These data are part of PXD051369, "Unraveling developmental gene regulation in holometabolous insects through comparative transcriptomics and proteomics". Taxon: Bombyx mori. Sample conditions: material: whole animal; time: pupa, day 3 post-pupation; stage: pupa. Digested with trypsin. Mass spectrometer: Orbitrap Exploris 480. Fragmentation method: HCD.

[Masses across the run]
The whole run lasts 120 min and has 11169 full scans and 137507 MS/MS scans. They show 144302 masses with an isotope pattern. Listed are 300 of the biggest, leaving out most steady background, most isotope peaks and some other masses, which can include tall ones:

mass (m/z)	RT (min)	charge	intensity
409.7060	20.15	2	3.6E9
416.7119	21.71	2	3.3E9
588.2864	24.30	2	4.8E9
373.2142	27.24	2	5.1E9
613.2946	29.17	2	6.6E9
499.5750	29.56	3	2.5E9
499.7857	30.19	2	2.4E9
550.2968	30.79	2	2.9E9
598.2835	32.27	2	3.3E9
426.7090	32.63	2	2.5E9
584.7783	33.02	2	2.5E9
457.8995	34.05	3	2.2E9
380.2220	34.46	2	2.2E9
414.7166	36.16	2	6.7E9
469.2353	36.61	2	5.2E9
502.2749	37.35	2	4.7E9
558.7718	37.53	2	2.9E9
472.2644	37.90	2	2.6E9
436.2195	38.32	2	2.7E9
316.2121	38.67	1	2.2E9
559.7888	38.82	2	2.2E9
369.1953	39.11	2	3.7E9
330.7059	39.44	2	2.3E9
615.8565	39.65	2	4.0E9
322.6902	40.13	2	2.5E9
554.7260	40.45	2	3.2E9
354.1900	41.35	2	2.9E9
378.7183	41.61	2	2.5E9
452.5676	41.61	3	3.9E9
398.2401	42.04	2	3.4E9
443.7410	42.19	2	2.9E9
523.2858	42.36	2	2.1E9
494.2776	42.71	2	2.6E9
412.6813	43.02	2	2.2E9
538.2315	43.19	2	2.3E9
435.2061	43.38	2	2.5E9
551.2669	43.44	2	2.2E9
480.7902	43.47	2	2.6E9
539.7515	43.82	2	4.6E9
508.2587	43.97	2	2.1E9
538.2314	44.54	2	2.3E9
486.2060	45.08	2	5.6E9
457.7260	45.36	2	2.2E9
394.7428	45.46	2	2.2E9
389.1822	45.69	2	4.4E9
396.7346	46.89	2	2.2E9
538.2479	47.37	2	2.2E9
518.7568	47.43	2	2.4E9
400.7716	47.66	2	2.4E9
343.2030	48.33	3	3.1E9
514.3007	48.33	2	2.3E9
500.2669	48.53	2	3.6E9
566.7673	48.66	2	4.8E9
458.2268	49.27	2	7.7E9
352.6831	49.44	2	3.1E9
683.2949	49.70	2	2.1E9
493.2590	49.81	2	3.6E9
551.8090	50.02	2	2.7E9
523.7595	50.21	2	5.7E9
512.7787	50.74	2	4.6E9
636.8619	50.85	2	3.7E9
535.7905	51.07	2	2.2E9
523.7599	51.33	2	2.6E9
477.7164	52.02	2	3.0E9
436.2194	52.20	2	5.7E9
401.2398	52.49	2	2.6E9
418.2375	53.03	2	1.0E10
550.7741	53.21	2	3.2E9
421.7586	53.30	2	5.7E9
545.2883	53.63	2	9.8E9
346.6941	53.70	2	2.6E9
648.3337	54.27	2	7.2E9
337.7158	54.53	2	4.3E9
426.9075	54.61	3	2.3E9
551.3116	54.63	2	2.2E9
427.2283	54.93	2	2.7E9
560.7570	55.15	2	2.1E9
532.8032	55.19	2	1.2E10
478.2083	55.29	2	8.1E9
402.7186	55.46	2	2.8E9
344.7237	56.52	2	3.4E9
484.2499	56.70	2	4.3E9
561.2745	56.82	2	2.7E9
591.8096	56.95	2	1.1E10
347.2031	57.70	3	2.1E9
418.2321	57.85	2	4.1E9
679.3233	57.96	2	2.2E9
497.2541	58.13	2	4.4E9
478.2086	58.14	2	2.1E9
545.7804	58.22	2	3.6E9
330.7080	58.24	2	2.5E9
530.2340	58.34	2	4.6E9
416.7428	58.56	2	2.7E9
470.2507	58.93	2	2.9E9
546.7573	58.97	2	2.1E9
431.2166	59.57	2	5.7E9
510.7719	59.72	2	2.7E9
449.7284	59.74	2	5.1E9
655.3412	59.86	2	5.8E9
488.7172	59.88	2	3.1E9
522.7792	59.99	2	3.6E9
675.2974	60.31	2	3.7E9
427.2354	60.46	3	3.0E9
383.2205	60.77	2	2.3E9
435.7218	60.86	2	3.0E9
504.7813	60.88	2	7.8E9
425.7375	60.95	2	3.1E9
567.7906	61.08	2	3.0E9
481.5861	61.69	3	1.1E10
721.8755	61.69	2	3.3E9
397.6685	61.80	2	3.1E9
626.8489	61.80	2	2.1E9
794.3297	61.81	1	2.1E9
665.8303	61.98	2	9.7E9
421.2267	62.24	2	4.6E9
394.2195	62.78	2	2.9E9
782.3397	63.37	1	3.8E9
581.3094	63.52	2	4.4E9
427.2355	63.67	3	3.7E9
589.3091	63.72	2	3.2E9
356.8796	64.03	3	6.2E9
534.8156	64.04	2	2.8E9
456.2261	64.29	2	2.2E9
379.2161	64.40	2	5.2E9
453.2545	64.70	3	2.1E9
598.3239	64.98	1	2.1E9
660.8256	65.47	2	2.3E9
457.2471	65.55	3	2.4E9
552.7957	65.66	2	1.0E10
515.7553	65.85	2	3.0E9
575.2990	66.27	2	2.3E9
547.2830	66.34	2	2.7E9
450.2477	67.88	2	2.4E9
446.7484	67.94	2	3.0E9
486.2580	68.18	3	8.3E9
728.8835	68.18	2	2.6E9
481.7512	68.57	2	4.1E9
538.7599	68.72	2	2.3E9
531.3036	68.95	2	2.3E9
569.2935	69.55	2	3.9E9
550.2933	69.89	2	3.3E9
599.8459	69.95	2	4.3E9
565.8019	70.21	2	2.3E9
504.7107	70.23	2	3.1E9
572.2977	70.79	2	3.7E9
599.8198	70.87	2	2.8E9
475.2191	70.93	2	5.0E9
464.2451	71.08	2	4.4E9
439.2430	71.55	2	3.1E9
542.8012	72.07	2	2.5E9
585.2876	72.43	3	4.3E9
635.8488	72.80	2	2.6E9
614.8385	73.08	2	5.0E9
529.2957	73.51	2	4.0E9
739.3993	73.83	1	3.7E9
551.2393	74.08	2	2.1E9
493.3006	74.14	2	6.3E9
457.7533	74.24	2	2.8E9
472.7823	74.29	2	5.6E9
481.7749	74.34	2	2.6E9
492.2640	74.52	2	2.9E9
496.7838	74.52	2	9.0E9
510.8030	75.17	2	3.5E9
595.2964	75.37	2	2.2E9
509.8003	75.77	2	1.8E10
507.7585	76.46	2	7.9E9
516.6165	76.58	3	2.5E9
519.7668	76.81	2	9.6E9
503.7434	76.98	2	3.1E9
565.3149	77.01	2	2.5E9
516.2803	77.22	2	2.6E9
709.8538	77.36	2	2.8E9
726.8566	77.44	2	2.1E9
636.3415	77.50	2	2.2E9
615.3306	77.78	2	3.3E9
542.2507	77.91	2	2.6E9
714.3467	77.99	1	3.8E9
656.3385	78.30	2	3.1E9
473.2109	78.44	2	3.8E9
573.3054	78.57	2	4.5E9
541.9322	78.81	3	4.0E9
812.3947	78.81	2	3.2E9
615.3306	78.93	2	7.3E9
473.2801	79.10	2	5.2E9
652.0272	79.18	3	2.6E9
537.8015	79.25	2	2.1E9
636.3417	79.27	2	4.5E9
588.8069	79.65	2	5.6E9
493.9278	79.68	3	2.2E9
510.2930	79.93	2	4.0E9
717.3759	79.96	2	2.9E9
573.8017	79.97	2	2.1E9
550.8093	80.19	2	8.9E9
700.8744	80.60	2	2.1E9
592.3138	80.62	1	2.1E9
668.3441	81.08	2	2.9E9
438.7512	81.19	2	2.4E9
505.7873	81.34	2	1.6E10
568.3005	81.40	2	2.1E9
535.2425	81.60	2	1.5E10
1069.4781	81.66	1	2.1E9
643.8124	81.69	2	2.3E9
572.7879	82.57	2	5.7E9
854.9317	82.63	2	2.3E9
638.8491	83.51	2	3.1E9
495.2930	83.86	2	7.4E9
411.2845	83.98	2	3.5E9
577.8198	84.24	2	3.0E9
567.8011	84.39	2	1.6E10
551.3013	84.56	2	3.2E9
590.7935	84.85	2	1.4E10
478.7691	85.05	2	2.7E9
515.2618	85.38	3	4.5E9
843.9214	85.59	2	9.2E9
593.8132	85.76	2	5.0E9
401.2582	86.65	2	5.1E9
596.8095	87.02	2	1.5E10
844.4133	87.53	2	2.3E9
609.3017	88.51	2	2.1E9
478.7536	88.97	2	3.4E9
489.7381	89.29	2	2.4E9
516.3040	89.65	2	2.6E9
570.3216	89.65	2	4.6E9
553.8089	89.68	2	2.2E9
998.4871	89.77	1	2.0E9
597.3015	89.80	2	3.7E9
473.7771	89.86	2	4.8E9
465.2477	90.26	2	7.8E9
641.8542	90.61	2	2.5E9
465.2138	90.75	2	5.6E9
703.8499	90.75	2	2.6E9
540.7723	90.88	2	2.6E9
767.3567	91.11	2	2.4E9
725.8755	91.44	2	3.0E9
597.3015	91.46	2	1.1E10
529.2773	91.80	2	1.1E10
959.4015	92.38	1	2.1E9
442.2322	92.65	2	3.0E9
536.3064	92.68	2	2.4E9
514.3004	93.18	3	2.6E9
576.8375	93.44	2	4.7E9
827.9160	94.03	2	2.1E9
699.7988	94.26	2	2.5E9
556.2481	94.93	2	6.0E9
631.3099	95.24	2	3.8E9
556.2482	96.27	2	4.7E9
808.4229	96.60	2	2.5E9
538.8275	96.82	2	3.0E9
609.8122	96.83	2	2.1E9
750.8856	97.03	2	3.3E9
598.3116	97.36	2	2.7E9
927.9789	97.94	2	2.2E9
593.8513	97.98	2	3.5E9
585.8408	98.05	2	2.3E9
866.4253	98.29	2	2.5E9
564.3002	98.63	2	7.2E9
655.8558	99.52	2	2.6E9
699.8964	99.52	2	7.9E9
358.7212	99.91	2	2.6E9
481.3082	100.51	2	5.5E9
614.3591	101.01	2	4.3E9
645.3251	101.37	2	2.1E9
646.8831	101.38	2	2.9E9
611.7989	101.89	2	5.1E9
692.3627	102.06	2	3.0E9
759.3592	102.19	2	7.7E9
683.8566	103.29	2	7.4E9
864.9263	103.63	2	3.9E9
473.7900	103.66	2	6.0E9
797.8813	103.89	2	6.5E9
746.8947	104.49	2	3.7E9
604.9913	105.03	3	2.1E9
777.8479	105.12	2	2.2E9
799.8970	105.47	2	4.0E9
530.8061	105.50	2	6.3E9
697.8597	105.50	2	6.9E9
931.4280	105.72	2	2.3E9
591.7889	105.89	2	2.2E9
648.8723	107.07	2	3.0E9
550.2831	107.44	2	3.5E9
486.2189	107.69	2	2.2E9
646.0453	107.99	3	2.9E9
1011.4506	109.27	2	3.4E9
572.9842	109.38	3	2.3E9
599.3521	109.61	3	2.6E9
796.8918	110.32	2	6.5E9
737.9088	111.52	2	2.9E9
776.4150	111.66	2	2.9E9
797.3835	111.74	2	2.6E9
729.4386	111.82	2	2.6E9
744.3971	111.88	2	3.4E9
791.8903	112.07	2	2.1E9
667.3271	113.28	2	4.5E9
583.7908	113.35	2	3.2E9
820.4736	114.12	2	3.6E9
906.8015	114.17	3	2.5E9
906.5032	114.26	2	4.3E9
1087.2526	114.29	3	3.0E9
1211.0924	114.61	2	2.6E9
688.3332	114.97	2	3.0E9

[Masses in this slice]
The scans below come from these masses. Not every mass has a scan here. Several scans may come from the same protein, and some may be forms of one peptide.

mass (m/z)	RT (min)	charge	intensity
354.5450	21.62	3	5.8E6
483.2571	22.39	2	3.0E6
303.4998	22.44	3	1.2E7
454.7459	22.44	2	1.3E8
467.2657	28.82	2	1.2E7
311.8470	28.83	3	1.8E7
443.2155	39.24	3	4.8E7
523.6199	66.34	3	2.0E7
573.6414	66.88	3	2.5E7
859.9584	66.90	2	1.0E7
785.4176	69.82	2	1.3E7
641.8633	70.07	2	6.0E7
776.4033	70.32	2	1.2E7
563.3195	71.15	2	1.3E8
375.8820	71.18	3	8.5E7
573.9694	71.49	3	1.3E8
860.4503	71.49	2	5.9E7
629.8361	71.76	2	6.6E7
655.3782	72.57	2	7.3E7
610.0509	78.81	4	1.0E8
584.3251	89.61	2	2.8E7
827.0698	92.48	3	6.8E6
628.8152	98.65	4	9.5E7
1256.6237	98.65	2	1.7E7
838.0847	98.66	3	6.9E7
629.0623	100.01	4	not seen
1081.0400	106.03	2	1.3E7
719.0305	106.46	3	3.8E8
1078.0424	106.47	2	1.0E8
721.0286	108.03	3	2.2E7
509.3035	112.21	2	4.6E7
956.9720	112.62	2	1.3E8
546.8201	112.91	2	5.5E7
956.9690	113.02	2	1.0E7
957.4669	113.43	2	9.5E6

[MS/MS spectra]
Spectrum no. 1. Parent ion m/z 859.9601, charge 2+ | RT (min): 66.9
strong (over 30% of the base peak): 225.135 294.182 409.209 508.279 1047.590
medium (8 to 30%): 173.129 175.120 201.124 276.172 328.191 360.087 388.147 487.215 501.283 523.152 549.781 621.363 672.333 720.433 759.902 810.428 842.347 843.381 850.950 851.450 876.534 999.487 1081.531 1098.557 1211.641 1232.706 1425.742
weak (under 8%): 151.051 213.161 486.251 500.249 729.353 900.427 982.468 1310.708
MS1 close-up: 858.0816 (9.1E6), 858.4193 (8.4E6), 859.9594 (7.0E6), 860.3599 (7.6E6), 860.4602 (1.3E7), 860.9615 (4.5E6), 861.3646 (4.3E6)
First choice: VTGNDGKGNGVVIVDFK
Chance of being right: 99%
Protein: Apolipophorins (A0A8R2AHC4)
What each peak is: 173.129 a2, 201.124 b2, 213.161 internal-VI, 276.172 y2-H2O, 294.182 y2, 388.147 internal-TGND, 409.209 y3, 487.215 b5, 500.249 b11²⁺, 508.279 y4, 549.781 b12²⁺, 621.363 y5, 672.333 b7, 720.433 y6, 729.353 b8, 759.902 y15²⁺, 810.428 y16²⁺, 850.950 precursor-H2O²⁺, 851.450 precursor-NH3²⁺, 900.427 b10, 982.468 b11-NH3, 999.487 b11, 1047.590 y10, 1081.531 b12-NH3, 1098.557 b12, 1211.641 b13, 1232.706 y12, 1310.708 b14, 1425.742 b15

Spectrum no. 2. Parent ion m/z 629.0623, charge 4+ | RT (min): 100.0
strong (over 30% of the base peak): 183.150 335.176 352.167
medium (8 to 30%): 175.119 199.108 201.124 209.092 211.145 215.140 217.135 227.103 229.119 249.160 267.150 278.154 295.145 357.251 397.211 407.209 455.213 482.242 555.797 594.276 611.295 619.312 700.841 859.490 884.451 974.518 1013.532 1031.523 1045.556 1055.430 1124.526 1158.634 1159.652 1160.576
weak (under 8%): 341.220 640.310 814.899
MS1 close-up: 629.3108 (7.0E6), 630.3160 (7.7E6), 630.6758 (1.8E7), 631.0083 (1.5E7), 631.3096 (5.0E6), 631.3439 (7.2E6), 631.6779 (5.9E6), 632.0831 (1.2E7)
First choice: EPVFNANIDLYLDFDKN[+0.9840]KNDK
Chance of being right: 45%
Runners-up: EPVFNANIDLYLDFDKNKN[+0.9840]DK, 40%; anything else, 15%
The peaks do not settle the modification site.
Protein: Apolipophorins (A0A8R2AHC4)
What each peak is (best match): 199.108 a2, 209.092 b2-H2O, 227.103 b2, 619.312 y5, 640.310 b6-H2O, 700.841 y11²⁺, 814.899 y13²⁺, 1124.526 y9

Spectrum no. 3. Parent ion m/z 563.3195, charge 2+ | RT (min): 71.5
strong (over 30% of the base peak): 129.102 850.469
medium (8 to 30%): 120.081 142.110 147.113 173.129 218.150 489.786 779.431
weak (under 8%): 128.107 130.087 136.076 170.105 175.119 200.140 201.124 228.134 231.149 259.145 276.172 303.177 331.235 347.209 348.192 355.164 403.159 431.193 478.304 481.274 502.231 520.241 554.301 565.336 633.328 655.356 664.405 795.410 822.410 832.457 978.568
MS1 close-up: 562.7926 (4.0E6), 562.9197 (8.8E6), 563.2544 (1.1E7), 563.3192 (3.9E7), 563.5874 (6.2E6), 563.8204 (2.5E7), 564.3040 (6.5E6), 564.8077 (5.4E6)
First choice: FKADVSFLAK
Chance of being right: 99%
Protein: Apolipophorins (A0A8R2AHC4)
What each peak is: 120.081 F immonium, 129.102 y1-H2O, 130.087 y1-NH3, 147.113 y1, 200.140 y2-H2O, 201.124 y2-NH3, 218.150 y2, 259.145 b2-NH3, 276.172 b2, 331.235 y3, 347.209 b3, 348.192 internal-SFL, 478.304 y4, 481.274 y9-NH3²⁺, 489.786 y9²⁺, 565.336 y5, 664.405 y6, 779.431 y7, 795.410 b7, 832.457 y8-H2O, 850.469 y8, 978.568 y9

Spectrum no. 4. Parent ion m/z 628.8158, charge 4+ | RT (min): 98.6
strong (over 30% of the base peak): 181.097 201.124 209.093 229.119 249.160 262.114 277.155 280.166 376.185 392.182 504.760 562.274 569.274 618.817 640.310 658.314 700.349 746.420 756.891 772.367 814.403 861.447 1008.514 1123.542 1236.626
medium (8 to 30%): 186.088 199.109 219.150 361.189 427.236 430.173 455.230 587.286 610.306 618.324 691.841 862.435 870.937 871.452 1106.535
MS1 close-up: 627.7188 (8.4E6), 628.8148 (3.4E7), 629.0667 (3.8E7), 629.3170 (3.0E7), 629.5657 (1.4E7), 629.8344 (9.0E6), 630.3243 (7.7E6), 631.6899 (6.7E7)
First choice: EPVFNANIDLYLDFDKNKNDK
Chance of being right: 99%
Protein: Apolipophorins (A0A8R2AHC4)
What each peak is: 186.088 internal-NA, 199.109 a2, 201.124 internal-ID-CO, 209.093 b2-H2O, 229.119 internal-ID, 249.160 internal-LY-CO, 277.155 internal-LY, 361.189 internal-VFN, 376.185 y3, 392.182 internal-DLY, 455.230 b4-H2O, 504.760 y8²⁺, 562.274 y9²⁺, 569.274 b5-H2O, 587.286 b5, 610.306 y10-NH3²⁺, 618.324 y5, 618.817 y10²⁺, 640.310 b6-H2O, 658.314 b6, 691.841 y11-NH3²⁺, 700.349 y11²⁺, 746.420 y6, 756.891 y12²⁺, 772.367 b7, 814.403 y13²⁺, 861.447 y7, 862.435 y14-NH3²⁺, 870.937 y14²⁺, 1008.514 y8, 1123.542 y9, 1236.626 y10

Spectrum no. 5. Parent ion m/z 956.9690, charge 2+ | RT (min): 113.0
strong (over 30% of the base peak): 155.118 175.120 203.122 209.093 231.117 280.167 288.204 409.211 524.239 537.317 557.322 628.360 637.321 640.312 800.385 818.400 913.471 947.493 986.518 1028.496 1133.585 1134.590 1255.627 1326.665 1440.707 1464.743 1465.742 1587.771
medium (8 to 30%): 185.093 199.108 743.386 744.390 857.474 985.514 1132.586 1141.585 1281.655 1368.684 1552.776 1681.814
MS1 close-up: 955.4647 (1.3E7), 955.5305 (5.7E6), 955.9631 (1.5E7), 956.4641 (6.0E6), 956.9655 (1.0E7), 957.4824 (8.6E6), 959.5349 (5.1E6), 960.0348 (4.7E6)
Relative to scan 4, this peptide measures about 599.31 Da lighter. Moved by the same mass: scan 4's y8 to 409.211 (y3 here), y9 to 524.239 (y4 here), y10 to 637.321 (y5 here).
First choice: EPVFNANIDLYLDFDK
Chance of being right: 99%
Protein: Apolipophorins (A0A8R2AHC4)
What each peak is: 199.108 a2, 209.093 b2-H2O, 409.211 y3, 524.239 y4, 637.321 y5, 640.312 b6-H2O, 800.385 y6, 913.471 y7, 1028.496 y8, 1141.585 y9, 1255.627 y10, 1326.665 y11, 1440.707 y12, 1587.771 y13

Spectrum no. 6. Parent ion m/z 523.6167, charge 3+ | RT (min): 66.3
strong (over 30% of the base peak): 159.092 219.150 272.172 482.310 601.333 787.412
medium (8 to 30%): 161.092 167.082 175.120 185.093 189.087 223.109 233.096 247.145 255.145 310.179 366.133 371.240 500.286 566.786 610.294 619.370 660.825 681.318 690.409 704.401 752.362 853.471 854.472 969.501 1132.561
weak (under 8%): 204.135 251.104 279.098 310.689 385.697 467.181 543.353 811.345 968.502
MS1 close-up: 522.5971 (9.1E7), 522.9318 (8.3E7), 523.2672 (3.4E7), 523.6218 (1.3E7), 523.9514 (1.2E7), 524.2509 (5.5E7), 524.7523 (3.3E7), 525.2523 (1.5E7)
First choice: FVLKDTIAANGEYK
Chance of being right: 90%
Protein: Apolipophorins (A0A8R2AHC4)
What each peak is: 219.150 a2, 247.145 b2, 310.179 y2, 610.294 y5, 681.318 y6, 704.401 b6, 752.362 y7
Probable co-eluting peptide: FVTSYDYAHPIPR (3+, m/z 522.60): 175.120 y1, 272.172 y2, 482.310 y4, 619.370 y5, 690.409 y6, 853.471 y7, 968.502 y8

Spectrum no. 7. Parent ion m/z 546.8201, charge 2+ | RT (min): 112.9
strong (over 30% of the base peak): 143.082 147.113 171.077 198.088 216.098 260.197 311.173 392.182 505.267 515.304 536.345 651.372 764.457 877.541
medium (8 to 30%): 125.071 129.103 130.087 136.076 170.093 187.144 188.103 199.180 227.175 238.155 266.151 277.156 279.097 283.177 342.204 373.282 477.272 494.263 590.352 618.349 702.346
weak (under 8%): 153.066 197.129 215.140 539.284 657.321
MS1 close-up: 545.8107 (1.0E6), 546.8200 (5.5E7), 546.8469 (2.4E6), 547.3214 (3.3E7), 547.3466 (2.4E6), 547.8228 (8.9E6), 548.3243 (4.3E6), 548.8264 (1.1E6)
First choice: [+57.0215]-GTLLDYLLK
Chance of being right: 70%
Runners-up: anything else, 30%
Protein: Apolipophorins (A0A8R2AHC4), if the peptide is right
What each peak is: 129.103 y1-H2O, 130.087 y1-NH3, 136.076 Y immonium, 147.113 y1, 187.144 internal-TL-CO, 188.103 a2, 197.129 internal-TL-H2O, 198.088 b2-H2O, 199.180 internal-LL-CO, 215.140 internal-TL, 216.098 b2, 227.175 internal-LL, 260.197 y2, 277.156 internal-YL, 279.097 internal-DY, 311.173 b3-H2O, 342.204 internal-LLD, 373.282 y3, 392.182 internal-LDY, 505.267 internal-LLDY, 536.345 y4, 539.284 b5-H2O, 651.372 y5, 702.346 b6-H2O, 764.457 y6, 877.541 y7

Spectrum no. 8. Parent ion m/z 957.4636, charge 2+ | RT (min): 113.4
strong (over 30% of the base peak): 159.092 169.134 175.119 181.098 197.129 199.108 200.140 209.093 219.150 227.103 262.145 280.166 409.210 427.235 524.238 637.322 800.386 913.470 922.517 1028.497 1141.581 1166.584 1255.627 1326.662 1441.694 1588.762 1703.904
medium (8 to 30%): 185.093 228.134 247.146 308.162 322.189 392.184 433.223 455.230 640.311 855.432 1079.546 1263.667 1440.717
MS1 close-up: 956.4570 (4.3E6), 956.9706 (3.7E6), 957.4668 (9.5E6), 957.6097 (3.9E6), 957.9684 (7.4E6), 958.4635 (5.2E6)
Relative to scan 5, the neutral mass is about 0.99 Da heavier. Recurring here: that scan's y4, y5, y6, y7, y8, y9, y10 and y11. Shifted by that mass: that scan's y12 to 1441.694, y13 to 1588.762.
First choice: EPVFN[+0.9840]ANIDLYLDFDK
Chance of being right: 98%
Protein: Apolipophorins (A0A8R2AHC4)
What each peak is: 169.134 internal-PV-CO, 197.129 internal-PV, 199.108 a2, 200.140 internal-NI-CO, 209.093 b2-H2O, 219.150 internal-VF-CO, 227.103 b2, 228.134 internal-NI, 247.146 internal-VF, 308.162 b3-H2O, 392.184 y3-NH3, 409.210 y3, 455.230 b4-H2O, 524.238 y4, 637.322 y5, 800.386 y6, 913.470 y7, 1028.497 y8, 1141.581 y9, 1255.627 y10, 1326.662 y11, 1441.694 y12, 1588.762 y13

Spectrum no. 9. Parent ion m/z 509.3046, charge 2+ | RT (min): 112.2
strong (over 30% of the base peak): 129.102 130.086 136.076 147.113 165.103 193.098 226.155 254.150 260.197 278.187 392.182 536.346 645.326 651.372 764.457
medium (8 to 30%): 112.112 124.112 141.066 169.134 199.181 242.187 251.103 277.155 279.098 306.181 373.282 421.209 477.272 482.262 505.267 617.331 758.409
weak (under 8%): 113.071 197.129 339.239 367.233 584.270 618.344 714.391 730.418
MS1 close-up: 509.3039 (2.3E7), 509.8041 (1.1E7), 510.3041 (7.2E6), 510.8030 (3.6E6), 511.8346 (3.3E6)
First choice: GT[-18.0106]LLDYLLK
Chance of being right: 85%
Runners-up: anything else, 15%
Protein: Apolipophorins (A0A8R2AHC4)
What each peak is: 113.071 a2, 129.102 y1-H2O, 130.086 y1-NH3, 136.076 Y immonium, 141.066 b2, 147.113 y1, 169.134 internal-T[-18.0106]L-CO, 197.129 internal-T[-18.0106]L, 226.155 a3, 242.187 y2-H2O, 251.103 internal-DY-CO, 254.150 b3, 260.197 y2, 277.155 internal-YL, 279.098 internal-DY, 339.239 a4, 367.233 b4, 373.282 y3, 392.182 internal-LDY, 482.262 b5, 505.267 internal-LLDY, 536.346 y4, 617.331 a6, 645.326 b6, 651.372 y5, 730.418 a7, 758.409 b7, 764.457 y6

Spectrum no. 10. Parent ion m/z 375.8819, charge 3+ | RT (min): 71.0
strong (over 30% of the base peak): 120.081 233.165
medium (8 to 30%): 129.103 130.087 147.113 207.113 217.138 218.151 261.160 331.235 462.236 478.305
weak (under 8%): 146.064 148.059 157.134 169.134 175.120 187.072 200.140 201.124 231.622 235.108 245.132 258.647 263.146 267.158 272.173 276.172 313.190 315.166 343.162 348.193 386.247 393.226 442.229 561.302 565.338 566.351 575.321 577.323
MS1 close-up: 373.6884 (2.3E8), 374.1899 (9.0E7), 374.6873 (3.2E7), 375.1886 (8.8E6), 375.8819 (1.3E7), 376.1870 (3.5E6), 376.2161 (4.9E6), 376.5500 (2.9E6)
The same neutral mass as scan 3, in a different charge state. Recurring here: that scan's b2, y1, y2, y3, y4 and y5.
First choice: FKADVSFLAK
Chance of being right: 99%
Protein: Apolipophorins (A0A8R2AHC4)
What each peak is: 120.081 F immonium, 129.103 y1-H2O, 130.087 y1-NH3, 147.113 y1, 187.072 internal-AD, 200.140 y2-H2O, 201.124 y2-NH3, 207.113 internal-SF-CO, 218.151 y2, 231.622 b4²⁺, 233.165 internal-FL-CO, 235.108 internal-SF, 261.160 internal-FL, 276.172 b2, 315.166 internal-KAD, 331.235 y3, 348.193 internal-SFL, 462.236 b4, 478.305 y4, 561.302 b5, 565.338 y5

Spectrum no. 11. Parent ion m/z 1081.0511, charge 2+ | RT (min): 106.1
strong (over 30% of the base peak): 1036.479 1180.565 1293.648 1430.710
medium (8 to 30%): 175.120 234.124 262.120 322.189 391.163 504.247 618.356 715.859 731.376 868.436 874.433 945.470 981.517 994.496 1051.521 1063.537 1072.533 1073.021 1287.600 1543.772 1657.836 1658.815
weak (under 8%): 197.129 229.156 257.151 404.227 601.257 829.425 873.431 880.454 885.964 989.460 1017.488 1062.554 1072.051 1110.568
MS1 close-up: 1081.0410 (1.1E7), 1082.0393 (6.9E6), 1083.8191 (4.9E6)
First choice: NFELNIHLEGNFDLTGATR
Chance of being right: 90%
Protein: Apolipophorins (A0A8R2AHC4)
What each peak is: 175.120 y1, 234.124 a2, 262.120 b2, 391.163 b3, 404.227 y4, 504.247 b4, 618.356 y6, 715.859 y13²⁺, 731.376 b6, 829.425 y15²⁺, 868.436 b7, 880.454 y8, 885.964 y16²⁺, 981.517 b8, 994.496 y9, 1051.521 y10, 1072.533 precursor-NH3²⁺, 1110.568 b9, 1180.565 y11, 1293.648 y12, 1430.710 y13, 1657.836 y15

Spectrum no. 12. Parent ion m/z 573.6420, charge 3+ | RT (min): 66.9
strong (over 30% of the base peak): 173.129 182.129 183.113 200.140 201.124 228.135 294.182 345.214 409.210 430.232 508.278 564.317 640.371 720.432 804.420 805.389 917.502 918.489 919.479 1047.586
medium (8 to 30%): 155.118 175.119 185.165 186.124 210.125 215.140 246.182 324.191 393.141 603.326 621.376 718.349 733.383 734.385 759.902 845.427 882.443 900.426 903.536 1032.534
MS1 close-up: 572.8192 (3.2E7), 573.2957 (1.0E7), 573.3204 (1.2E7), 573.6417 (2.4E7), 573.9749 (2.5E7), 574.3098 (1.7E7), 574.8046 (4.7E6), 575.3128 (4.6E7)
The same neutral mass as scan 1, at another charge and at about the same time. Recurring here: scan 1's b2, b10, y2, y3, y4, y6, y10 and y15²⁺.
First choice: VTGNDGKGNGVVIVDFK
Chance of being right: 90%
Protein: Apolipophorins (A0A8R2AHC4)
What each peak is: 173.129 a2, 183.113 b2-H2O, 201.124 b2, 294.182 y2, 409.210 y3, 508.278 y4, 720.432 y6, 759.902 y15²⁺, 900.426 b10, 1047.586 y10

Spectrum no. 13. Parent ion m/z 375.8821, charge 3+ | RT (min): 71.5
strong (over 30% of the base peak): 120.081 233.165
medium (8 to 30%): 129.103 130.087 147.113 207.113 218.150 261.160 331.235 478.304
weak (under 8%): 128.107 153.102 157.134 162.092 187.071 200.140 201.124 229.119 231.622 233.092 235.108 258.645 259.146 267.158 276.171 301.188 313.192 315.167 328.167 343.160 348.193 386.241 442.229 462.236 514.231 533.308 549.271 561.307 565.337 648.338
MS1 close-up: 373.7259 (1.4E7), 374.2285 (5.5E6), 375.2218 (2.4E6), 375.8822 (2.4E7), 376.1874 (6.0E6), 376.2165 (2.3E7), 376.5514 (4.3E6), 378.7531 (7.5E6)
Same neutral mass as scan 3, at another charge and at about the same time. The peaks in common include that scan's b2, y1, y2, y3, y4 and y5.
First choice: FKADVSFLAK
Chance of being right: 99%
Protein: Apolipophorins (A0A8R2AHC4)
What each peak is: 120.081 F immonium, 129.103 y1-H2O, 130.087 y1-NH3, 147.113 y1, 187.071 internal-AD, 200.140 y2-H2O, 201.124 y2-NH3, 207.113 internal-SF-CO, 218.150 y2, 231.622 b4²⁺, 233.165 internal-FL-CO, 235.108 internal-SF, 259.146 b2-NH3, 261.160 internal-FL, 276.171 b2, 315.167 internal-KAD, 331.235 y3, 348.193 internal-SFL, 462.236 b4, 478.304 y4, 533.308 a5, 561.307 b5, 565.337 y5, 648.338 b6

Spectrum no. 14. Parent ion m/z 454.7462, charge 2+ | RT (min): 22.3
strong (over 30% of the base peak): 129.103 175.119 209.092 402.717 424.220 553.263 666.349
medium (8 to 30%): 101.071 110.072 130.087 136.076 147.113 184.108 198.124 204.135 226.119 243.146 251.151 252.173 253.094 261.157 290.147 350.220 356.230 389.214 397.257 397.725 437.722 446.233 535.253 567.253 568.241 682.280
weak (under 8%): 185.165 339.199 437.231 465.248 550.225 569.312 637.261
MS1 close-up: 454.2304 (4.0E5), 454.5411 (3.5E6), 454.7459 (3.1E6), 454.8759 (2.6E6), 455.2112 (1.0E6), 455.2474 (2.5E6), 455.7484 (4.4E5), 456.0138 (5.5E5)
First choice: NKLEYGGK
Chance of being right: 99%
Protein: Apolipophorins (A0A8R2AHC4)
What each peak is: 129.103 y1-H2O, 130.087 y1-NH3, 136.076 Y immonium, 147.113 y1, 204.135 y2, 226.119 b2-NH3, 243.146 b2, 261.157 y3, 356.230 b3, 389.214 y7-NH3²⁺, 397.725 y7²⁺, 424.220 y4, 446.233 precursor-NH3²⁺, 535.253 y5-H2O, 553.263 y5, 666.349 y6

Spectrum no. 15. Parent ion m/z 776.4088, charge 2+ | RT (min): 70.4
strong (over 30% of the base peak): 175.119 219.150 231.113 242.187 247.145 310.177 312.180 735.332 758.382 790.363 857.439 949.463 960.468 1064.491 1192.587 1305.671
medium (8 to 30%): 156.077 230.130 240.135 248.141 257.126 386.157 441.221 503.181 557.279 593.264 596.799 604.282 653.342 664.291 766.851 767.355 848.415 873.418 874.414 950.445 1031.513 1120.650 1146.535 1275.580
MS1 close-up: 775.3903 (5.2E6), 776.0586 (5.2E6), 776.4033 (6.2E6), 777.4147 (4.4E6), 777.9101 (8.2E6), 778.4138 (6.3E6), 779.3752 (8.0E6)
Relative to scan 6, the neutral mass is about 17.03 Da lighter. The peaks in common include that scan's b2 and y2. Moved by the same mass: that scan's y5 to 593.264, y6 to 664.291, y7 to 735.332.
First choice: FVLKDTIAAN[-17.0265]GEYK
Chance of being right: 70%
Runners-up: anything else, 30%
Protein: Apolipophorins (A0A8R2AHC4), if the peptide is right
What each peak is: 219.150 a2, 242.187 internal-LK, 247.145 b2, 310.177 y2, 593.264 y5, 596.799 y11²⁺, 653.342 y12²⁺, 664.291 y6, 735.332 y7, 848.415 y8, 949.463 y9, 1064.491 y10, 1192.587 y11, 1305.671 y12

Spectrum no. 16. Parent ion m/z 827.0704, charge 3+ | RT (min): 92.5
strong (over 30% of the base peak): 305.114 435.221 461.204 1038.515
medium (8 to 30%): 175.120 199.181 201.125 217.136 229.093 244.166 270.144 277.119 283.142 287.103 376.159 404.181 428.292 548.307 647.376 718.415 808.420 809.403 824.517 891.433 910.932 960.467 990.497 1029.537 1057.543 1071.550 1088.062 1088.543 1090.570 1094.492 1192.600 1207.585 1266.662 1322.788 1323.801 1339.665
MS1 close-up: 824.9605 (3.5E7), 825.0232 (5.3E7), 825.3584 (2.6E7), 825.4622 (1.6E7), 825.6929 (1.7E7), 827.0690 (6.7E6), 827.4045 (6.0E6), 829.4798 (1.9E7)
First choice: [+42.0106]-FDVGVVENTHFYSSHAVISNSK
Chance of being right: 90%
Protein: Apolipophorins (A0A8R2AHC4)
What each peak is: 201.125 internal-IS, 277.119 a2, 287.103 b2-H2O, 305.114 b2, 404.181 b3, 435.221 y4, 461.204 b4, 548.307 y5, 647.376 y6, 718.415 y7, 910.932 y16²⁺, 960.467 y17²⁺, 1029.537 y10, 1038.515 y19²⁺, 1088.062 y20²⁺, 1192.600 y11, 1339.665 y12

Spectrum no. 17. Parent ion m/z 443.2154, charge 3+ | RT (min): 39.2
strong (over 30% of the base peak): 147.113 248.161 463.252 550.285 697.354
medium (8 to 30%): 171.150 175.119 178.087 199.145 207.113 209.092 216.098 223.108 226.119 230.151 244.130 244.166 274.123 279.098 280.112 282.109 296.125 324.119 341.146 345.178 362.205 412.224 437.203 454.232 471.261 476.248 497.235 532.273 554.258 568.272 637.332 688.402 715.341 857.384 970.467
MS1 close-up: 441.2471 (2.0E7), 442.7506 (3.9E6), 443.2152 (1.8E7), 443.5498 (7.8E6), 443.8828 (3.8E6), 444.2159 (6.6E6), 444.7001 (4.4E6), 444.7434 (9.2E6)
First choice: NDKIC[+57.0215]FSTNTK
Chance of being right: 99%
Protein: Apolipophorins (A0A8R2AHC4)
What each peak is: 147.113 y1, 216.098 internal-TN, 230.151 y2-H2O, 244.130 internal-DK, 248.161 y2, 274.123 internal-IC[+57.0215], 341.146 b3-NH3, 345.178 y3-NH3, 362.205 y3, 454.232 b4-NH3, 463.252 y4, 471.261 b4, 532.273 y5-H2O, 550.285 y5, 697.354 y6, 857.384 y7, 970.467 y8

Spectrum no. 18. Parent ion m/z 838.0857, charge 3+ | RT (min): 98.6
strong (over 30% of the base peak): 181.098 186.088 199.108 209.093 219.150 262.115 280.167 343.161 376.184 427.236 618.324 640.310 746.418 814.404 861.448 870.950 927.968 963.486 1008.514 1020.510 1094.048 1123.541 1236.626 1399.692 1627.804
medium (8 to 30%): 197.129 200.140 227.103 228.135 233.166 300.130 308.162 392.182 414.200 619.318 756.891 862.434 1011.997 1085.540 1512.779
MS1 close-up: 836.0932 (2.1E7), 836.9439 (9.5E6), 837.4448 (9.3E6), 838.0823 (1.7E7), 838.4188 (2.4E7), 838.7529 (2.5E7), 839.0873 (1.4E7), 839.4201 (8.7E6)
The same neutral mass as scan 4, in a different charge state and at about the same time. The peaks in common include scan 4's y6, y7, y8, y9, y10, y12²⁺, y13²⁺ and y14²⁺.
First choice: EPVFNANIDLYLDFDKNKNDK
Chance of being right: 99%
Protein: Apolipophorins (A0A8R2AHC4)
What each peak is: 186.088 internal-NA, 197.129 internal-PV, 199.108 a2, 200.140 internal-NI-CO, 209.093 b2-H2O, 227.103 b2, 228.135 internal-NI, 300.130 internal-NAN, 308.162 b3-H2O, 343.161 internal-NID, 376.184 y3, 392.182 internal-DLY, 414.200 internal-ANID, 618.324 y5, 640.310 b6-H2O, 746.418 y6, 756.891 y12²⁺, 814.404 y13²⁺, 861.448 y7, 862.434 y14-NH3²⁺, 870.950 y14²⁺, 927.968 y15²⁺, 963.486 y16²⁺, 1008.514 y8, 1011.997 y17-NH3²⁺, 1020.510 y17²⁺, 1085.540 y18-NH3²⁺, 1094.048 y18²⁺, 1123.541 y9, 1236.626 y10, 1399.692 y11, 1512.779 y12, 1627.804 y13

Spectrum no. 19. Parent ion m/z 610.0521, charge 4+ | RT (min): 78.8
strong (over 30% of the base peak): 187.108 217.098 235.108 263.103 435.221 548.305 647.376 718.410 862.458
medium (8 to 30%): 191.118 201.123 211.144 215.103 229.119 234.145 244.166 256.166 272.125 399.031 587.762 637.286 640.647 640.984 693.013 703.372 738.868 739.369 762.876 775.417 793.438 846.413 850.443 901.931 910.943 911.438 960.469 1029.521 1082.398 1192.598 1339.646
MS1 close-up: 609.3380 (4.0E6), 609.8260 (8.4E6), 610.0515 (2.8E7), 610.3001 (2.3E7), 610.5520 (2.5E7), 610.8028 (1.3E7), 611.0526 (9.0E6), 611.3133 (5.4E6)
Compared with scan 16, this peptide measures about 42.01 Da lighter. Recurring here: that scan's y4, y5, y6, y7, y11 and y17²⁺. Moved by the same mass: scan 16's b2 to 263.103.
First choice: FDVGVVENTHFYSSHAVISNSK
Chance of being right: 99%
Protein: Apolipophorins (A0A8R2AHC4)
What each peak is: 187.108 internal-DV-CO, 201.123 internal-IS, 215.103 internal-DV, 229.119 internal-VE, 234.145 y2, 235.108 a2, 256.166 internal-VGV, 263.103 b2, 272.125 internal-DVG, 435.221 y4, 548.305 y5, 640.647 y17³⁺, 640.984 y17³⁺ 13C, 647.376 y6, 718.410 y7, 738.868 y13²⁺, 739.369 y13²⁺ 13C, 846.413 y15²⁺, 901.931 y16-H2O²⁺, 960.469 y17²⁺, 1192.598 y11

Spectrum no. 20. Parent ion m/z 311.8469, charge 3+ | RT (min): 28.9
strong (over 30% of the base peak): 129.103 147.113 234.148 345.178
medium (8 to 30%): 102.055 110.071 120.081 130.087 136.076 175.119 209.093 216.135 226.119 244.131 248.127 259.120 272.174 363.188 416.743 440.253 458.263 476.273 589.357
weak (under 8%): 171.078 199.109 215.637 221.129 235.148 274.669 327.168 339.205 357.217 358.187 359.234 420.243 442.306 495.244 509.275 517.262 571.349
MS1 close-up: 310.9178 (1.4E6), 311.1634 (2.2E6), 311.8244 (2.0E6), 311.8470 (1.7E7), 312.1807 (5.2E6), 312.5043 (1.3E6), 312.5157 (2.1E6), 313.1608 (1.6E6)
First choice: TDKLLESK
Chance of being right: 99%
Protein: Apolipophorins (A0A8R2AHC4)
What each peak is: 102.055 E immonium, 129.103 y1-H2O, 130.087 y1-NH3, 147.113 y1, 216.135 y2-H2O, 234.148 y2, 244.131 internal-DK, 327.168 b3-H2O, 345.178 b3, 357.217 internal-DKL, 359.234 y6²⁺, 363.188 y3, 416.743 y7²⁺, 440.253 b4-H2O, 458.263 b4, 476.273 y4, 571.349 b5, 589.357 y5

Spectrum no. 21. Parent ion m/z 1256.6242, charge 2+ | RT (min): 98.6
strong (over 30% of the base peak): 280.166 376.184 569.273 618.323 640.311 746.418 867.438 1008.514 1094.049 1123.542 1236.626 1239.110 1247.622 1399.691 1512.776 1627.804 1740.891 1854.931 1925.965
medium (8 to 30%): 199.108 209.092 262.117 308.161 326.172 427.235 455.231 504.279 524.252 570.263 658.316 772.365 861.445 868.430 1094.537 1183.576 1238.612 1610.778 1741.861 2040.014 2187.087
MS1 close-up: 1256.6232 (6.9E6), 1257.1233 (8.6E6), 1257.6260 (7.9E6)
The same neutral mass as scan 4, in a different charge state and at about the same time. Recurring here: that scan's b7, y3, y5, y6, y7, y8, y9 and y10.
First choice: EPVFNANIDLYLDFDKNKNDK
Chance of being right: 99%
Protein: Apolipophorins (A0A8R2AHC4)
What each peak is: 199.108 a2, 209.092 b2-H2O, 308.161 b3-H2O, 326.172 b3, 376.184 y3, 455.231 b4-H2O, 504.279 y4, 569.273 b5-H2O, 570.263 b5-NH3, 618.323 y5, 640.311 b6-H2O, 658.316 b6, 746.418 y6, 772.365 b7, 861.445 y7, 867.438 b8-H2O, 868.430 b8-NH3, 1008.514 y8, 1094.049 y18²⁺, 1123.542 y9, 1183.576 b20²⁺, 1236.626 y10, 1247.622 precursor-H2O²⁺, 1399.691 y11, 1512.776 y12, 1610.778 y13-NH3, 1627.804 y13, 1740.891 y14, 1854.931 y15, 1925.965 y16, 2040.014 y17, 2187.087 y18

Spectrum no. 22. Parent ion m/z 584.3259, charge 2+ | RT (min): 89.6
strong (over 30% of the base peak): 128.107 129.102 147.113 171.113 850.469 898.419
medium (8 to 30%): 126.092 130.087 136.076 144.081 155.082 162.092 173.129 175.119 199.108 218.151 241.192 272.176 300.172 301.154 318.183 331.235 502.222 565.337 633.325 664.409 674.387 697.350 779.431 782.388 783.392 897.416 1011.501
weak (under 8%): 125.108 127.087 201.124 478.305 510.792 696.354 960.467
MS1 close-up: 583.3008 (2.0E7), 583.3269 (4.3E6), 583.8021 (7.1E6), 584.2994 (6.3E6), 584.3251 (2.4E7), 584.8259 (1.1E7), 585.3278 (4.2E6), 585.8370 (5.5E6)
Compared with scan 13, the neutral mass is about 42.01 Da heavier. The peaks in common include that scan's y1, y2, y3, y4 and y5. Moved by the same mass: scan 13's b2 to 318.183.
First choice: [+42.0106]-FKADVSFLAK
Chance of being right: 55%
Runners-up: FK[+42.0106]ADVSFLAK, 35%
The peaks do not settle the modification site.
Protein: Apolipophorins (A0A8R2AHC4)
What each peak is (best match): 129.102 y1-H2O, 130.087 y1-NH3, 147.113 y1, 162.092 a1, 201.124 y2-NH3, 218.151 y2, 300.172 b2-H2O, 301.154 b2-NH3, 318.183 b2, 331.235 y3, 478.305 y4, 565.337 y5, 664.409 y6, 779.431 y7, 850.469 y8

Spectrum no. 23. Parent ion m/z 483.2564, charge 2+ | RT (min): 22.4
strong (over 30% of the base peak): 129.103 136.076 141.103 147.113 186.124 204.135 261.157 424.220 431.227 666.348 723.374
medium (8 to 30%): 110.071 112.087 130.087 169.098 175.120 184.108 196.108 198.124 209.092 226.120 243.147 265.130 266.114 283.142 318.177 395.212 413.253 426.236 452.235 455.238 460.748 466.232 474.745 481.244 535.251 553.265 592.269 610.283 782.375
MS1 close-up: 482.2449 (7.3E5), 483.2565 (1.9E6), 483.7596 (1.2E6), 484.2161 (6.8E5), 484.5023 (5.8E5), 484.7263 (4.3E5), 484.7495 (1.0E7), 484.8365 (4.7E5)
First choice: [+57.0215]-NKLEYGGK
Chance of being right: 40%
Runners-up: NK[+57.0215]LEYGGK, 30%; anything else, 30%
The peaks do not settle the modification site.
Protein: Apolipophorins (A0A8R2AHC4), if the peptide is right
What each peak is (best match): 129.103 y1-H2O, 130.087 y1-NH3, 136.076 Y immonium, 147.113 y1, 186.124 y2-H2O, 204.135 y2, 243.147 y3-H2O, 261.157 y3, 283.142 b2-NH3, 413.253 b3, 424.220 y4, 474.745 precursor-NH3²⁺, 535.251 y5-H2O, 553.265 y5, 666.348 y6

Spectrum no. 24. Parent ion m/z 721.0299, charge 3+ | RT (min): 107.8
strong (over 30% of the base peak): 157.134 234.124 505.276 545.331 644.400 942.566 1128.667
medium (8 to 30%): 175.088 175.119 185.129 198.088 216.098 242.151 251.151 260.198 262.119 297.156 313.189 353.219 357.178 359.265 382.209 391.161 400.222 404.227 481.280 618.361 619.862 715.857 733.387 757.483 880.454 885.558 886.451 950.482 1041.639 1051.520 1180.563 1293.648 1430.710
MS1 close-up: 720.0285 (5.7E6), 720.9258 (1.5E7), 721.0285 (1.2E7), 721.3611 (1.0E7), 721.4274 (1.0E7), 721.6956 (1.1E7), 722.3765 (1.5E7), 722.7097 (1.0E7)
The same neutral mass as scan 11, at another charge, but 2 min later. The peaks in common include that scan's y4, y6, y8, y10, y11, y12, y13 and y13²⁺.
First choice: NFELNIHLEGNFDLTGATR
Chance of being right: 99%
Protein: Apolipophorins (A0A8R2AHC4)
What each peak is: 175.119 y1, 234.124 a2, 262.119 b2, 357.178 internal-ELN, 391.161 b3, 404.227 y4, 505.276 y5, 618.361 y6, 715.857 y13²⁺, 733.387 y7, 880.454 y8, 950.482 y17²⁺, 1051.520 y10, 1180.563 y11, 1293.648 y12, 1430.710 y13
Probable co-eluting peptide: ALQSVGQIVGEVLK (2+, m/z 720.93): 185.129 b2, 260.198 y2, 313.189 b3, 359.265 y3, 400.222 b4, 545.331 y5, 644.400 y6, 757.483 y7, 942.566 y9, 1041.639 y10, 1128.667 y11

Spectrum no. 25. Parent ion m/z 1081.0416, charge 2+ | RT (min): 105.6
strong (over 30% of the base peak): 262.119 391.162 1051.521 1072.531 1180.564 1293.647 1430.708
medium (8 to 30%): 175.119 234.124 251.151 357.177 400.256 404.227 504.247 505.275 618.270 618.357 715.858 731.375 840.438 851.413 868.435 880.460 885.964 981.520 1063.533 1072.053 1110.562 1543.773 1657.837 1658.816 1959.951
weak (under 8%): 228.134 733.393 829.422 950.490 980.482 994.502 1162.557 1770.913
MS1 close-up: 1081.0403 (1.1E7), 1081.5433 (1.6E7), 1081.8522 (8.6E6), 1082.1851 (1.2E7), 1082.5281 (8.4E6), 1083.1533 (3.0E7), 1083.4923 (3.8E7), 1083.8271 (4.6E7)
Same neutral mass as scan 24, at another charge, but 2 min earlier. Shared peaks include that scan's y7, y8, y10, y11, y12, y13, y13²⁺ and y17²⁺.
First choice: NFELNIHLEGNFDLTGATR
Chance of being right: 99%
Protein: Apolipophorins (A0A8R2AHC4)
What each peak is: 175.119 y1, 228.134 internal-LN, 234.124 a2, 251.151 internal-IH, 262.119 b2, 357.177 internal-ELN, 391.162 b3, 404.227 y4, 504.247 b4, 505.275 y5, 618.357 y6, 715.858 y13²⁺, 731.375 b6, 733.393 y7, 829.422 y15²⁺, 840.438 a7, 851.413 b7-NH3, 868.435 b7, 880.460 y8, 885.964 y16²⁺, 950.490 y17²⁺, 981.520 b8, 994.502 y9, 1051.521 y10, 1072.531 precursor-NH3²⁺, 1110.562 b9, 1162.557 y11-H2O, 1180.564 y11, 1293.647 y12, 1430.708 y13, 1657.837 y15, 1770.913 y16

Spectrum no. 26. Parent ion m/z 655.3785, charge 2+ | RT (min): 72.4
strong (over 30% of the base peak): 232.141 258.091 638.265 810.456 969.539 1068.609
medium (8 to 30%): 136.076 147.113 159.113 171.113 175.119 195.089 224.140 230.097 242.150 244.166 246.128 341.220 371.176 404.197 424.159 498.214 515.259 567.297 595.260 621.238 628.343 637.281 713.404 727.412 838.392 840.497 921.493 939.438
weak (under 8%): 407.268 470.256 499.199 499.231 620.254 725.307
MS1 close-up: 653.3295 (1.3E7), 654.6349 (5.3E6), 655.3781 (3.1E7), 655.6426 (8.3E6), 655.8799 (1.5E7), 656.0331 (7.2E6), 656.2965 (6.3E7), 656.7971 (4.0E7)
First choice: [+42.0106]-AKVEIVLPNER
Chance of being right: 80%
Runners-up: AK[+42.0106]VEIVLPNER, 5%; anything else, 15%
The peaks do not settle the modification site.
Protein: Apolipophorins (A0A8R2AHC4)
What each peak is (best match): 175.119 y1, 224.140 b2-H2O, 242.150 b2, 341.220 b3, 515.259 y4, 628.343 y5, 727.412 y6, 840.497 y7, 969.539 y8, 1068.609 y9

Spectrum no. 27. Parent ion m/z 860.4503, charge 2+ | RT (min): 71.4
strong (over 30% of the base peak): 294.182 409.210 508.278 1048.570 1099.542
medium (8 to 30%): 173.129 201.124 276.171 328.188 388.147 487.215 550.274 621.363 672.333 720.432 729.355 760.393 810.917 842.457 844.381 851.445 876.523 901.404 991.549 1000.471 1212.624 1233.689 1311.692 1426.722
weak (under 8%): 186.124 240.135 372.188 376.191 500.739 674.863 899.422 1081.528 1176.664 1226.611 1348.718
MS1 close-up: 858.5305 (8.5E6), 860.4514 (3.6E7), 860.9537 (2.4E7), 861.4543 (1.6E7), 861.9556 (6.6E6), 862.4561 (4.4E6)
Compared with scan 1, this peptide measures about 0.98 Da heavier. The peaks in common include that scan's b5, b7, b8, y2, y3, y4, y5 and y6. Moved by the same mass, divided by the ion's charge: scan 1's b10 to 901.404, b11 to 1000.471, b11²⁺ to 500.739, b12 to 1099.542, b12²⁺ to 550.274.
First choice: VTGNDGKGN[+0.9840]GVVIVDFK
Chance of being right: 99%
Protein: Apolipophorins (A0A8R2AHC4)
What each peak is: 173.129 a2, 186.124 internal-GK, 201.124 b2, 240.135 b3-H2O, 276.171 y2-H2O, 294.182 y2, 328.188 internal-IVD, 372.188 b4, 388.147 internal-TGND, 409.210 y3, 487.215 b5, 500.739 b11²⁺, 508.278 y4, 550.274 b12²⁺, 621.363 y5, 672.333 b7, 674.863 y13²⁺, 720.432 y6, 729.355 b8, 760.393 y15²⁺, 810.917 y16²⁺, 844.381 b9, 851.445 precursor-H2O²⁺, 876.523 y8, 901.404 b10, 991.549 y9, 1000.471 b11, 1048.570 y10, 1081.528 b12-H2O, 1099.542 b12, 1176.664 y11, 1212.624 b13, 1233.689 y12, 1311.692 b14, 1348.718 y13, 1426.722 b15

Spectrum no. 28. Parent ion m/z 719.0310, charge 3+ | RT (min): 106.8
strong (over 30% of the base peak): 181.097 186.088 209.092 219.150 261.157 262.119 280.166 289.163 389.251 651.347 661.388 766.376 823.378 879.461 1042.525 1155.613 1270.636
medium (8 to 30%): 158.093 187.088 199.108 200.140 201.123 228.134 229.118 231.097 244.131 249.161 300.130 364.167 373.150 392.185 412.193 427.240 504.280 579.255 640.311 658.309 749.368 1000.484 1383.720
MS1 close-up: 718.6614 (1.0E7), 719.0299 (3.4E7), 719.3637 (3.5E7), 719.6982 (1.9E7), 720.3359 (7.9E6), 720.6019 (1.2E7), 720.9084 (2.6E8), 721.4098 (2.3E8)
Compared with scan 5, this peptide measures about 242.15 Da heavier. Moved by the same mass: scan 5's y3 to 651.347 (y5 here), y4 to 766.376 (y6 here), y5 to 879.461 (y7 here), y6 to 1042.525 (y8 here), y7 to 1155.613 (y9 here).
First choice: EPVFNANIDLYLDFDKNK
Chance of being right: 99%
Protein: Apolipophorins (A0A8R2AHC4)
What each peak is: 158.093 internal-NA-CO, 186.088 internal-NA, 199.108 a2, 200.140 internal-NI-CO, 201.123 internal-ID-CO, 209.092 b2-H2O, 228.134 internal-NI, 229.118 internal-ID, 244.131 y2-NH3, 261.157 y2, 262.119 internal-FN, 300.130 internal-NAN, 389.251 y3, 392.185 internal-DLY, 504.280 y4, 640.311 b6-H2O, 651.347 y5, 766.376 y6, 879.461 y7, 1000.484 b9, 1042.525 y8, 1155.613 y9, 1270.636 y10, 1383.720 y11

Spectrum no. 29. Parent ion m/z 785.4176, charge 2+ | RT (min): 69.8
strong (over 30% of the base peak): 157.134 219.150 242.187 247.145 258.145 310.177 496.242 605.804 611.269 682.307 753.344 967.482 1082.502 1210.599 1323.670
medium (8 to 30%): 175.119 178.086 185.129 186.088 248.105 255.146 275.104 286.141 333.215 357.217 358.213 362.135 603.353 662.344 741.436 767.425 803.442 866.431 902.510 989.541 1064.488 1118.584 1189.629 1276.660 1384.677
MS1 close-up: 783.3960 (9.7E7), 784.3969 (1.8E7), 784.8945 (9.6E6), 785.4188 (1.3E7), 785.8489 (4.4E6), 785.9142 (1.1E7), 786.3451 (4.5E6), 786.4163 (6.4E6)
Relative to scan 6, this peptide measures about 0.99 Da heavier. Shared peaks include that scan's b2 and y2. Moved by the same mass: that scan's y6 to 682.307, y7 to 753.344.
First choice: FVLKDTIAAN[+0.9840]GEYK
Chance of being right: 90%
Protein: Apolipophorins (A0A8R2AHC4)
What each peak is: 157.134 internal-IA-CO, 185.129 internal-IA, 219.150 a2, 242.187 internal-LK, 247.145 b2, 310.177 y2, 357.217 internal-LKD, 496.242 y4, 603.353 b5, 605.804 y11²⁺, 611.269 y5, 662.344 y12²⁺, 682.307 y6, 753.344 y7, 866.431 y8, 967.482 y9, 1064.488 y10-H2O, 1082.502 y10, 1210.599 y11

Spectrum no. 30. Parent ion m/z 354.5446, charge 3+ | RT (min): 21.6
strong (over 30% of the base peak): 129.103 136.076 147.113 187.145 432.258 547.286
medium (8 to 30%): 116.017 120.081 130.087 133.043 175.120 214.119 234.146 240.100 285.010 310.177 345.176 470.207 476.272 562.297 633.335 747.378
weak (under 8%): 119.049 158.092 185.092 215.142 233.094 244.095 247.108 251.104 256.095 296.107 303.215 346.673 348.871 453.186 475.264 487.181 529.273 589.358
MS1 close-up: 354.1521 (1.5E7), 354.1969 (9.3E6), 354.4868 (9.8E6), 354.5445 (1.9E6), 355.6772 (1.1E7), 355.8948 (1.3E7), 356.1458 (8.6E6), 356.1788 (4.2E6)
Compared with scan 20, this peptide measures about 128.09 Da heavier. Recurring here: that scan's y1, y2, y4 and y5.
First choice: KTDKLLESK
Chance of being right: 99%
Protein: Apolipophorins (A0A8R2AHC4)
What each peak is: 129.103 y1-H2O, 130.087 y1-NH3, 147.113 y1, 234.146 y2, 345.176 b3, 348.871 precursor-NH3³⁺, 476.272 y4, 589.358 y5

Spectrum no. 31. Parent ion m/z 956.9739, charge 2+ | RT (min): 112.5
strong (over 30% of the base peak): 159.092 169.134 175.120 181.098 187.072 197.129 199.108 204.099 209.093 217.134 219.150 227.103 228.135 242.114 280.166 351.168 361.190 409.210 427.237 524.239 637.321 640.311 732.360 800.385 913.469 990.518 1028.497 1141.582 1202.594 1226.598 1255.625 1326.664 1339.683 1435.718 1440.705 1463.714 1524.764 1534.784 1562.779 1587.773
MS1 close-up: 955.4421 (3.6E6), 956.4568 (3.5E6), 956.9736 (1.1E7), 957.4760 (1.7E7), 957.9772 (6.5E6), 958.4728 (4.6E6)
The same precursor as scan 5. Recurring here: that scan's y6, y7, y8, y9, y10, y11, y12 and y13.
First choice: EPVFNANIDLYLDFDK
Chance of being right: 99%
Protein: Apolipophorins (A0A8R2AHC4)
What each peak is: 169.134 internal-PV-CO, 197.129 internal-PV, 199.108 a2, 209.093 b2-H2O, 227.103 b2, 228.135 internal-NI, 361.190 internal-VFN, 409.210 y3, 524.239 y4, 637.321 y5, 640.311 b6-H2O, 800.385 y6, 913.469 y7, 1028.497 y8, 1141.582 y9, 1255.625 y10, 1326.664 y11, 1440.705 y12, 1587.773 y13

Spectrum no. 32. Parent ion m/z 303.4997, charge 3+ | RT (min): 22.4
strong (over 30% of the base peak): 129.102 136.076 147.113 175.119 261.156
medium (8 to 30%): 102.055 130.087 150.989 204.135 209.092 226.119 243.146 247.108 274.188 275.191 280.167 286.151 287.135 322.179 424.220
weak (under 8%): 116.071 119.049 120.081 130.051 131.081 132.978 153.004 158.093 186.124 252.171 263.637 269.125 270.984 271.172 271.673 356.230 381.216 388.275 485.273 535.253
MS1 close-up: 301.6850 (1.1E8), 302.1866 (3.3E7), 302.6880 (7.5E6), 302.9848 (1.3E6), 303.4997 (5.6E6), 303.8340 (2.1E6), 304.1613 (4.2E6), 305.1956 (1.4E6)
Same neutral mass as scan 14, at another charge and at about the same time. Recurring here: that scan's b2, b3, y1, y2, y3 and y4.
First choice: NKLEYGGK
Chance of being right: 99%
Protein: Apolipophorins (A0A8R2AHC4)
What each peak is: 102.055 E immonium, 129.102 y1-H2O, 130.087 y1-NH3, 131.081 y3²⁺, 136.076 Y immonium, 147.113 y1, 186.124 y2-H2O, 204.135 y2, 226.119 b2-NH3, 243.146 b2, 261.156 y3, 356.230 b3, 424.220 y4, 485.273 b4, 535.253 y5-H2O

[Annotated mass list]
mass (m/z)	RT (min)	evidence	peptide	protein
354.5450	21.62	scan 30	KTDKLLESK	Apolipophorins (A0A8R2AHC4)
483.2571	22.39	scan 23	[+57.0215]-NKLEYGGK (only a guess)	Apolipophorins (A0A8R2AHC4), if the peptide is right
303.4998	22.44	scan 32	NKLEYGGK	Apolipophorins (A0A8R2AHC4)
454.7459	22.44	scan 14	NKLEYGGK	Apolipophorins (A0A8R2AHC4)
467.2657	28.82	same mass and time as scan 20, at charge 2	TDKLLESK	Apolipophorins (A0A8R2AHC4)
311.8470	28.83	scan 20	TDKLLESK	Apolipophorins (A0A8R2AHC4)
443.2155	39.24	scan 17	NDKIC[+57.0215]FSTNTK	Apolipophorins (A0A8R2AHC4)
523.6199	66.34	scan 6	FVLKDTIAANGEYK	Apolipophorins (A0A8R2AHC4)
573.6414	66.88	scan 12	VTGNDGKGNGVVIVDFK	Apolipophorins (A0A8R2AHC4)
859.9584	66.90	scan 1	VTGNDGKGNGVVIVDFK	Apolipophorins (A0A8R2AHC4)
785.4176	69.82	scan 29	FVLKDTIAAN[+0.9840]GEYK	Apolipophorins (A0A8R2AHC4)
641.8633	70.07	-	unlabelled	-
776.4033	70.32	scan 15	FVLKDTIAAN[-17.0265]GEYK (uncertain)	Apolipophorins (A0A8R2AHC4), if the peptide is right
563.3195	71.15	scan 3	FKADVSFLAK	Apolipophorins (A0A8R2AHC4)
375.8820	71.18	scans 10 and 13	FKADVSFLAK	Apolipophorins (A0A8R2AHC4)
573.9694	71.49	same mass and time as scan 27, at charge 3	VTGNDGKGN[+0.9840]GVVIVDFK	Apolipophorins (A0A8R2AHC4)
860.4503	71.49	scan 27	VTGNDGKGN[+0.9840]GVVIVDFK	Apolipophorins (A0A8R2AHC4)
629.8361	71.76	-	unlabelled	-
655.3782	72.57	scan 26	[+42.0106]-AKVEIVLPNER (site uncertain)	Apolipophorins (A0A8R2AHC4)
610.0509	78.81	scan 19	FDVGVVENTHFYSSHAVISNSK	Apolipophorins (A0A8R2AHC4)
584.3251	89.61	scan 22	[+42.0106]-FKADVSFLAK (site uncertain)	Apolipophorins (A0A8R2AHC4)
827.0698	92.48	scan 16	[+42.0106]-FDVGVVENTHFYSSHAVISNSK	Apolipophorins (A0A8R2AHC4)
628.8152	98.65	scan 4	EPVFNANIDLYLDFDKNKNDK	Apolipophorins (A0A8R2AHC4)
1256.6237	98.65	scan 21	EPVFNANIDLYLDFDKNKNDK	Apolipophorins (A0A8R2AHC4)
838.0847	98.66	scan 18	EPVFNANIDLYLDFDKNKNDK	Apolipophorins (A0A8R2AHC4)
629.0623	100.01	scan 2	EPVFNANIDLYLDFDKN[+0.9840]KNDK (site uncertain)	Apolipophorins (A0A8R2AHC4)
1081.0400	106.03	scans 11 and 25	NFELNIHLEGNFDLTGATR	Apolipophorins (A0A8R2AHC4)
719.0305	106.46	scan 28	EPVFNANIDLYLDFDKNK	Apolipophorins (A0A8R2AHC4)
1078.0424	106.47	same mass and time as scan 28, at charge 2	EPVFNANIDLYLDFDKNK	Apolipophorins (A0A8R2AHC4)
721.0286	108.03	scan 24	NFELNIHLEGNFDLTGATR	Apolipophorins (A0A8R2AHC4)
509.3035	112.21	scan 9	GT[-18.0106]LLDYLLK	Apolipophorins (A0A8R2AHC4)
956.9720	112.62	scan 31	EPVFNANIDLYLDFDK	Apolipophorins (A0A8R2AHC4)
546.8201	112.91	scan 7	[+57.0215]-GTLLDYLLK (uncertain)	Apolipophorins (A0A8R2AHC4), if the peptide is right
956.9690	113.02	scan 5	EPVFNANIDLYLDFDK	Apolipophorins (A0A8R2AHC4)
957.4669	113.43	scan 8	EPVFN[+0.9840]ANIDLYLDFDK	Apolipophorins (A0A8R2AHC4)

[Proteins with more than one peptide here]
- Scans 1, 2, 3, 4, 5, 6, 8, 9, 10, 11, 12, 13, 14, 16, 17, 18, 19, 20, 21, 22, 24, 25, 26, 27, 28, 29, 30, 31 and 32: 14 peptides of Apolipophorins (A0A8R2AHC4). These scans cover residues 1381-1411, 1424-1454 and 1460-1545 of its 3317 residues. Scans 7, 15 and 23 may belong here too.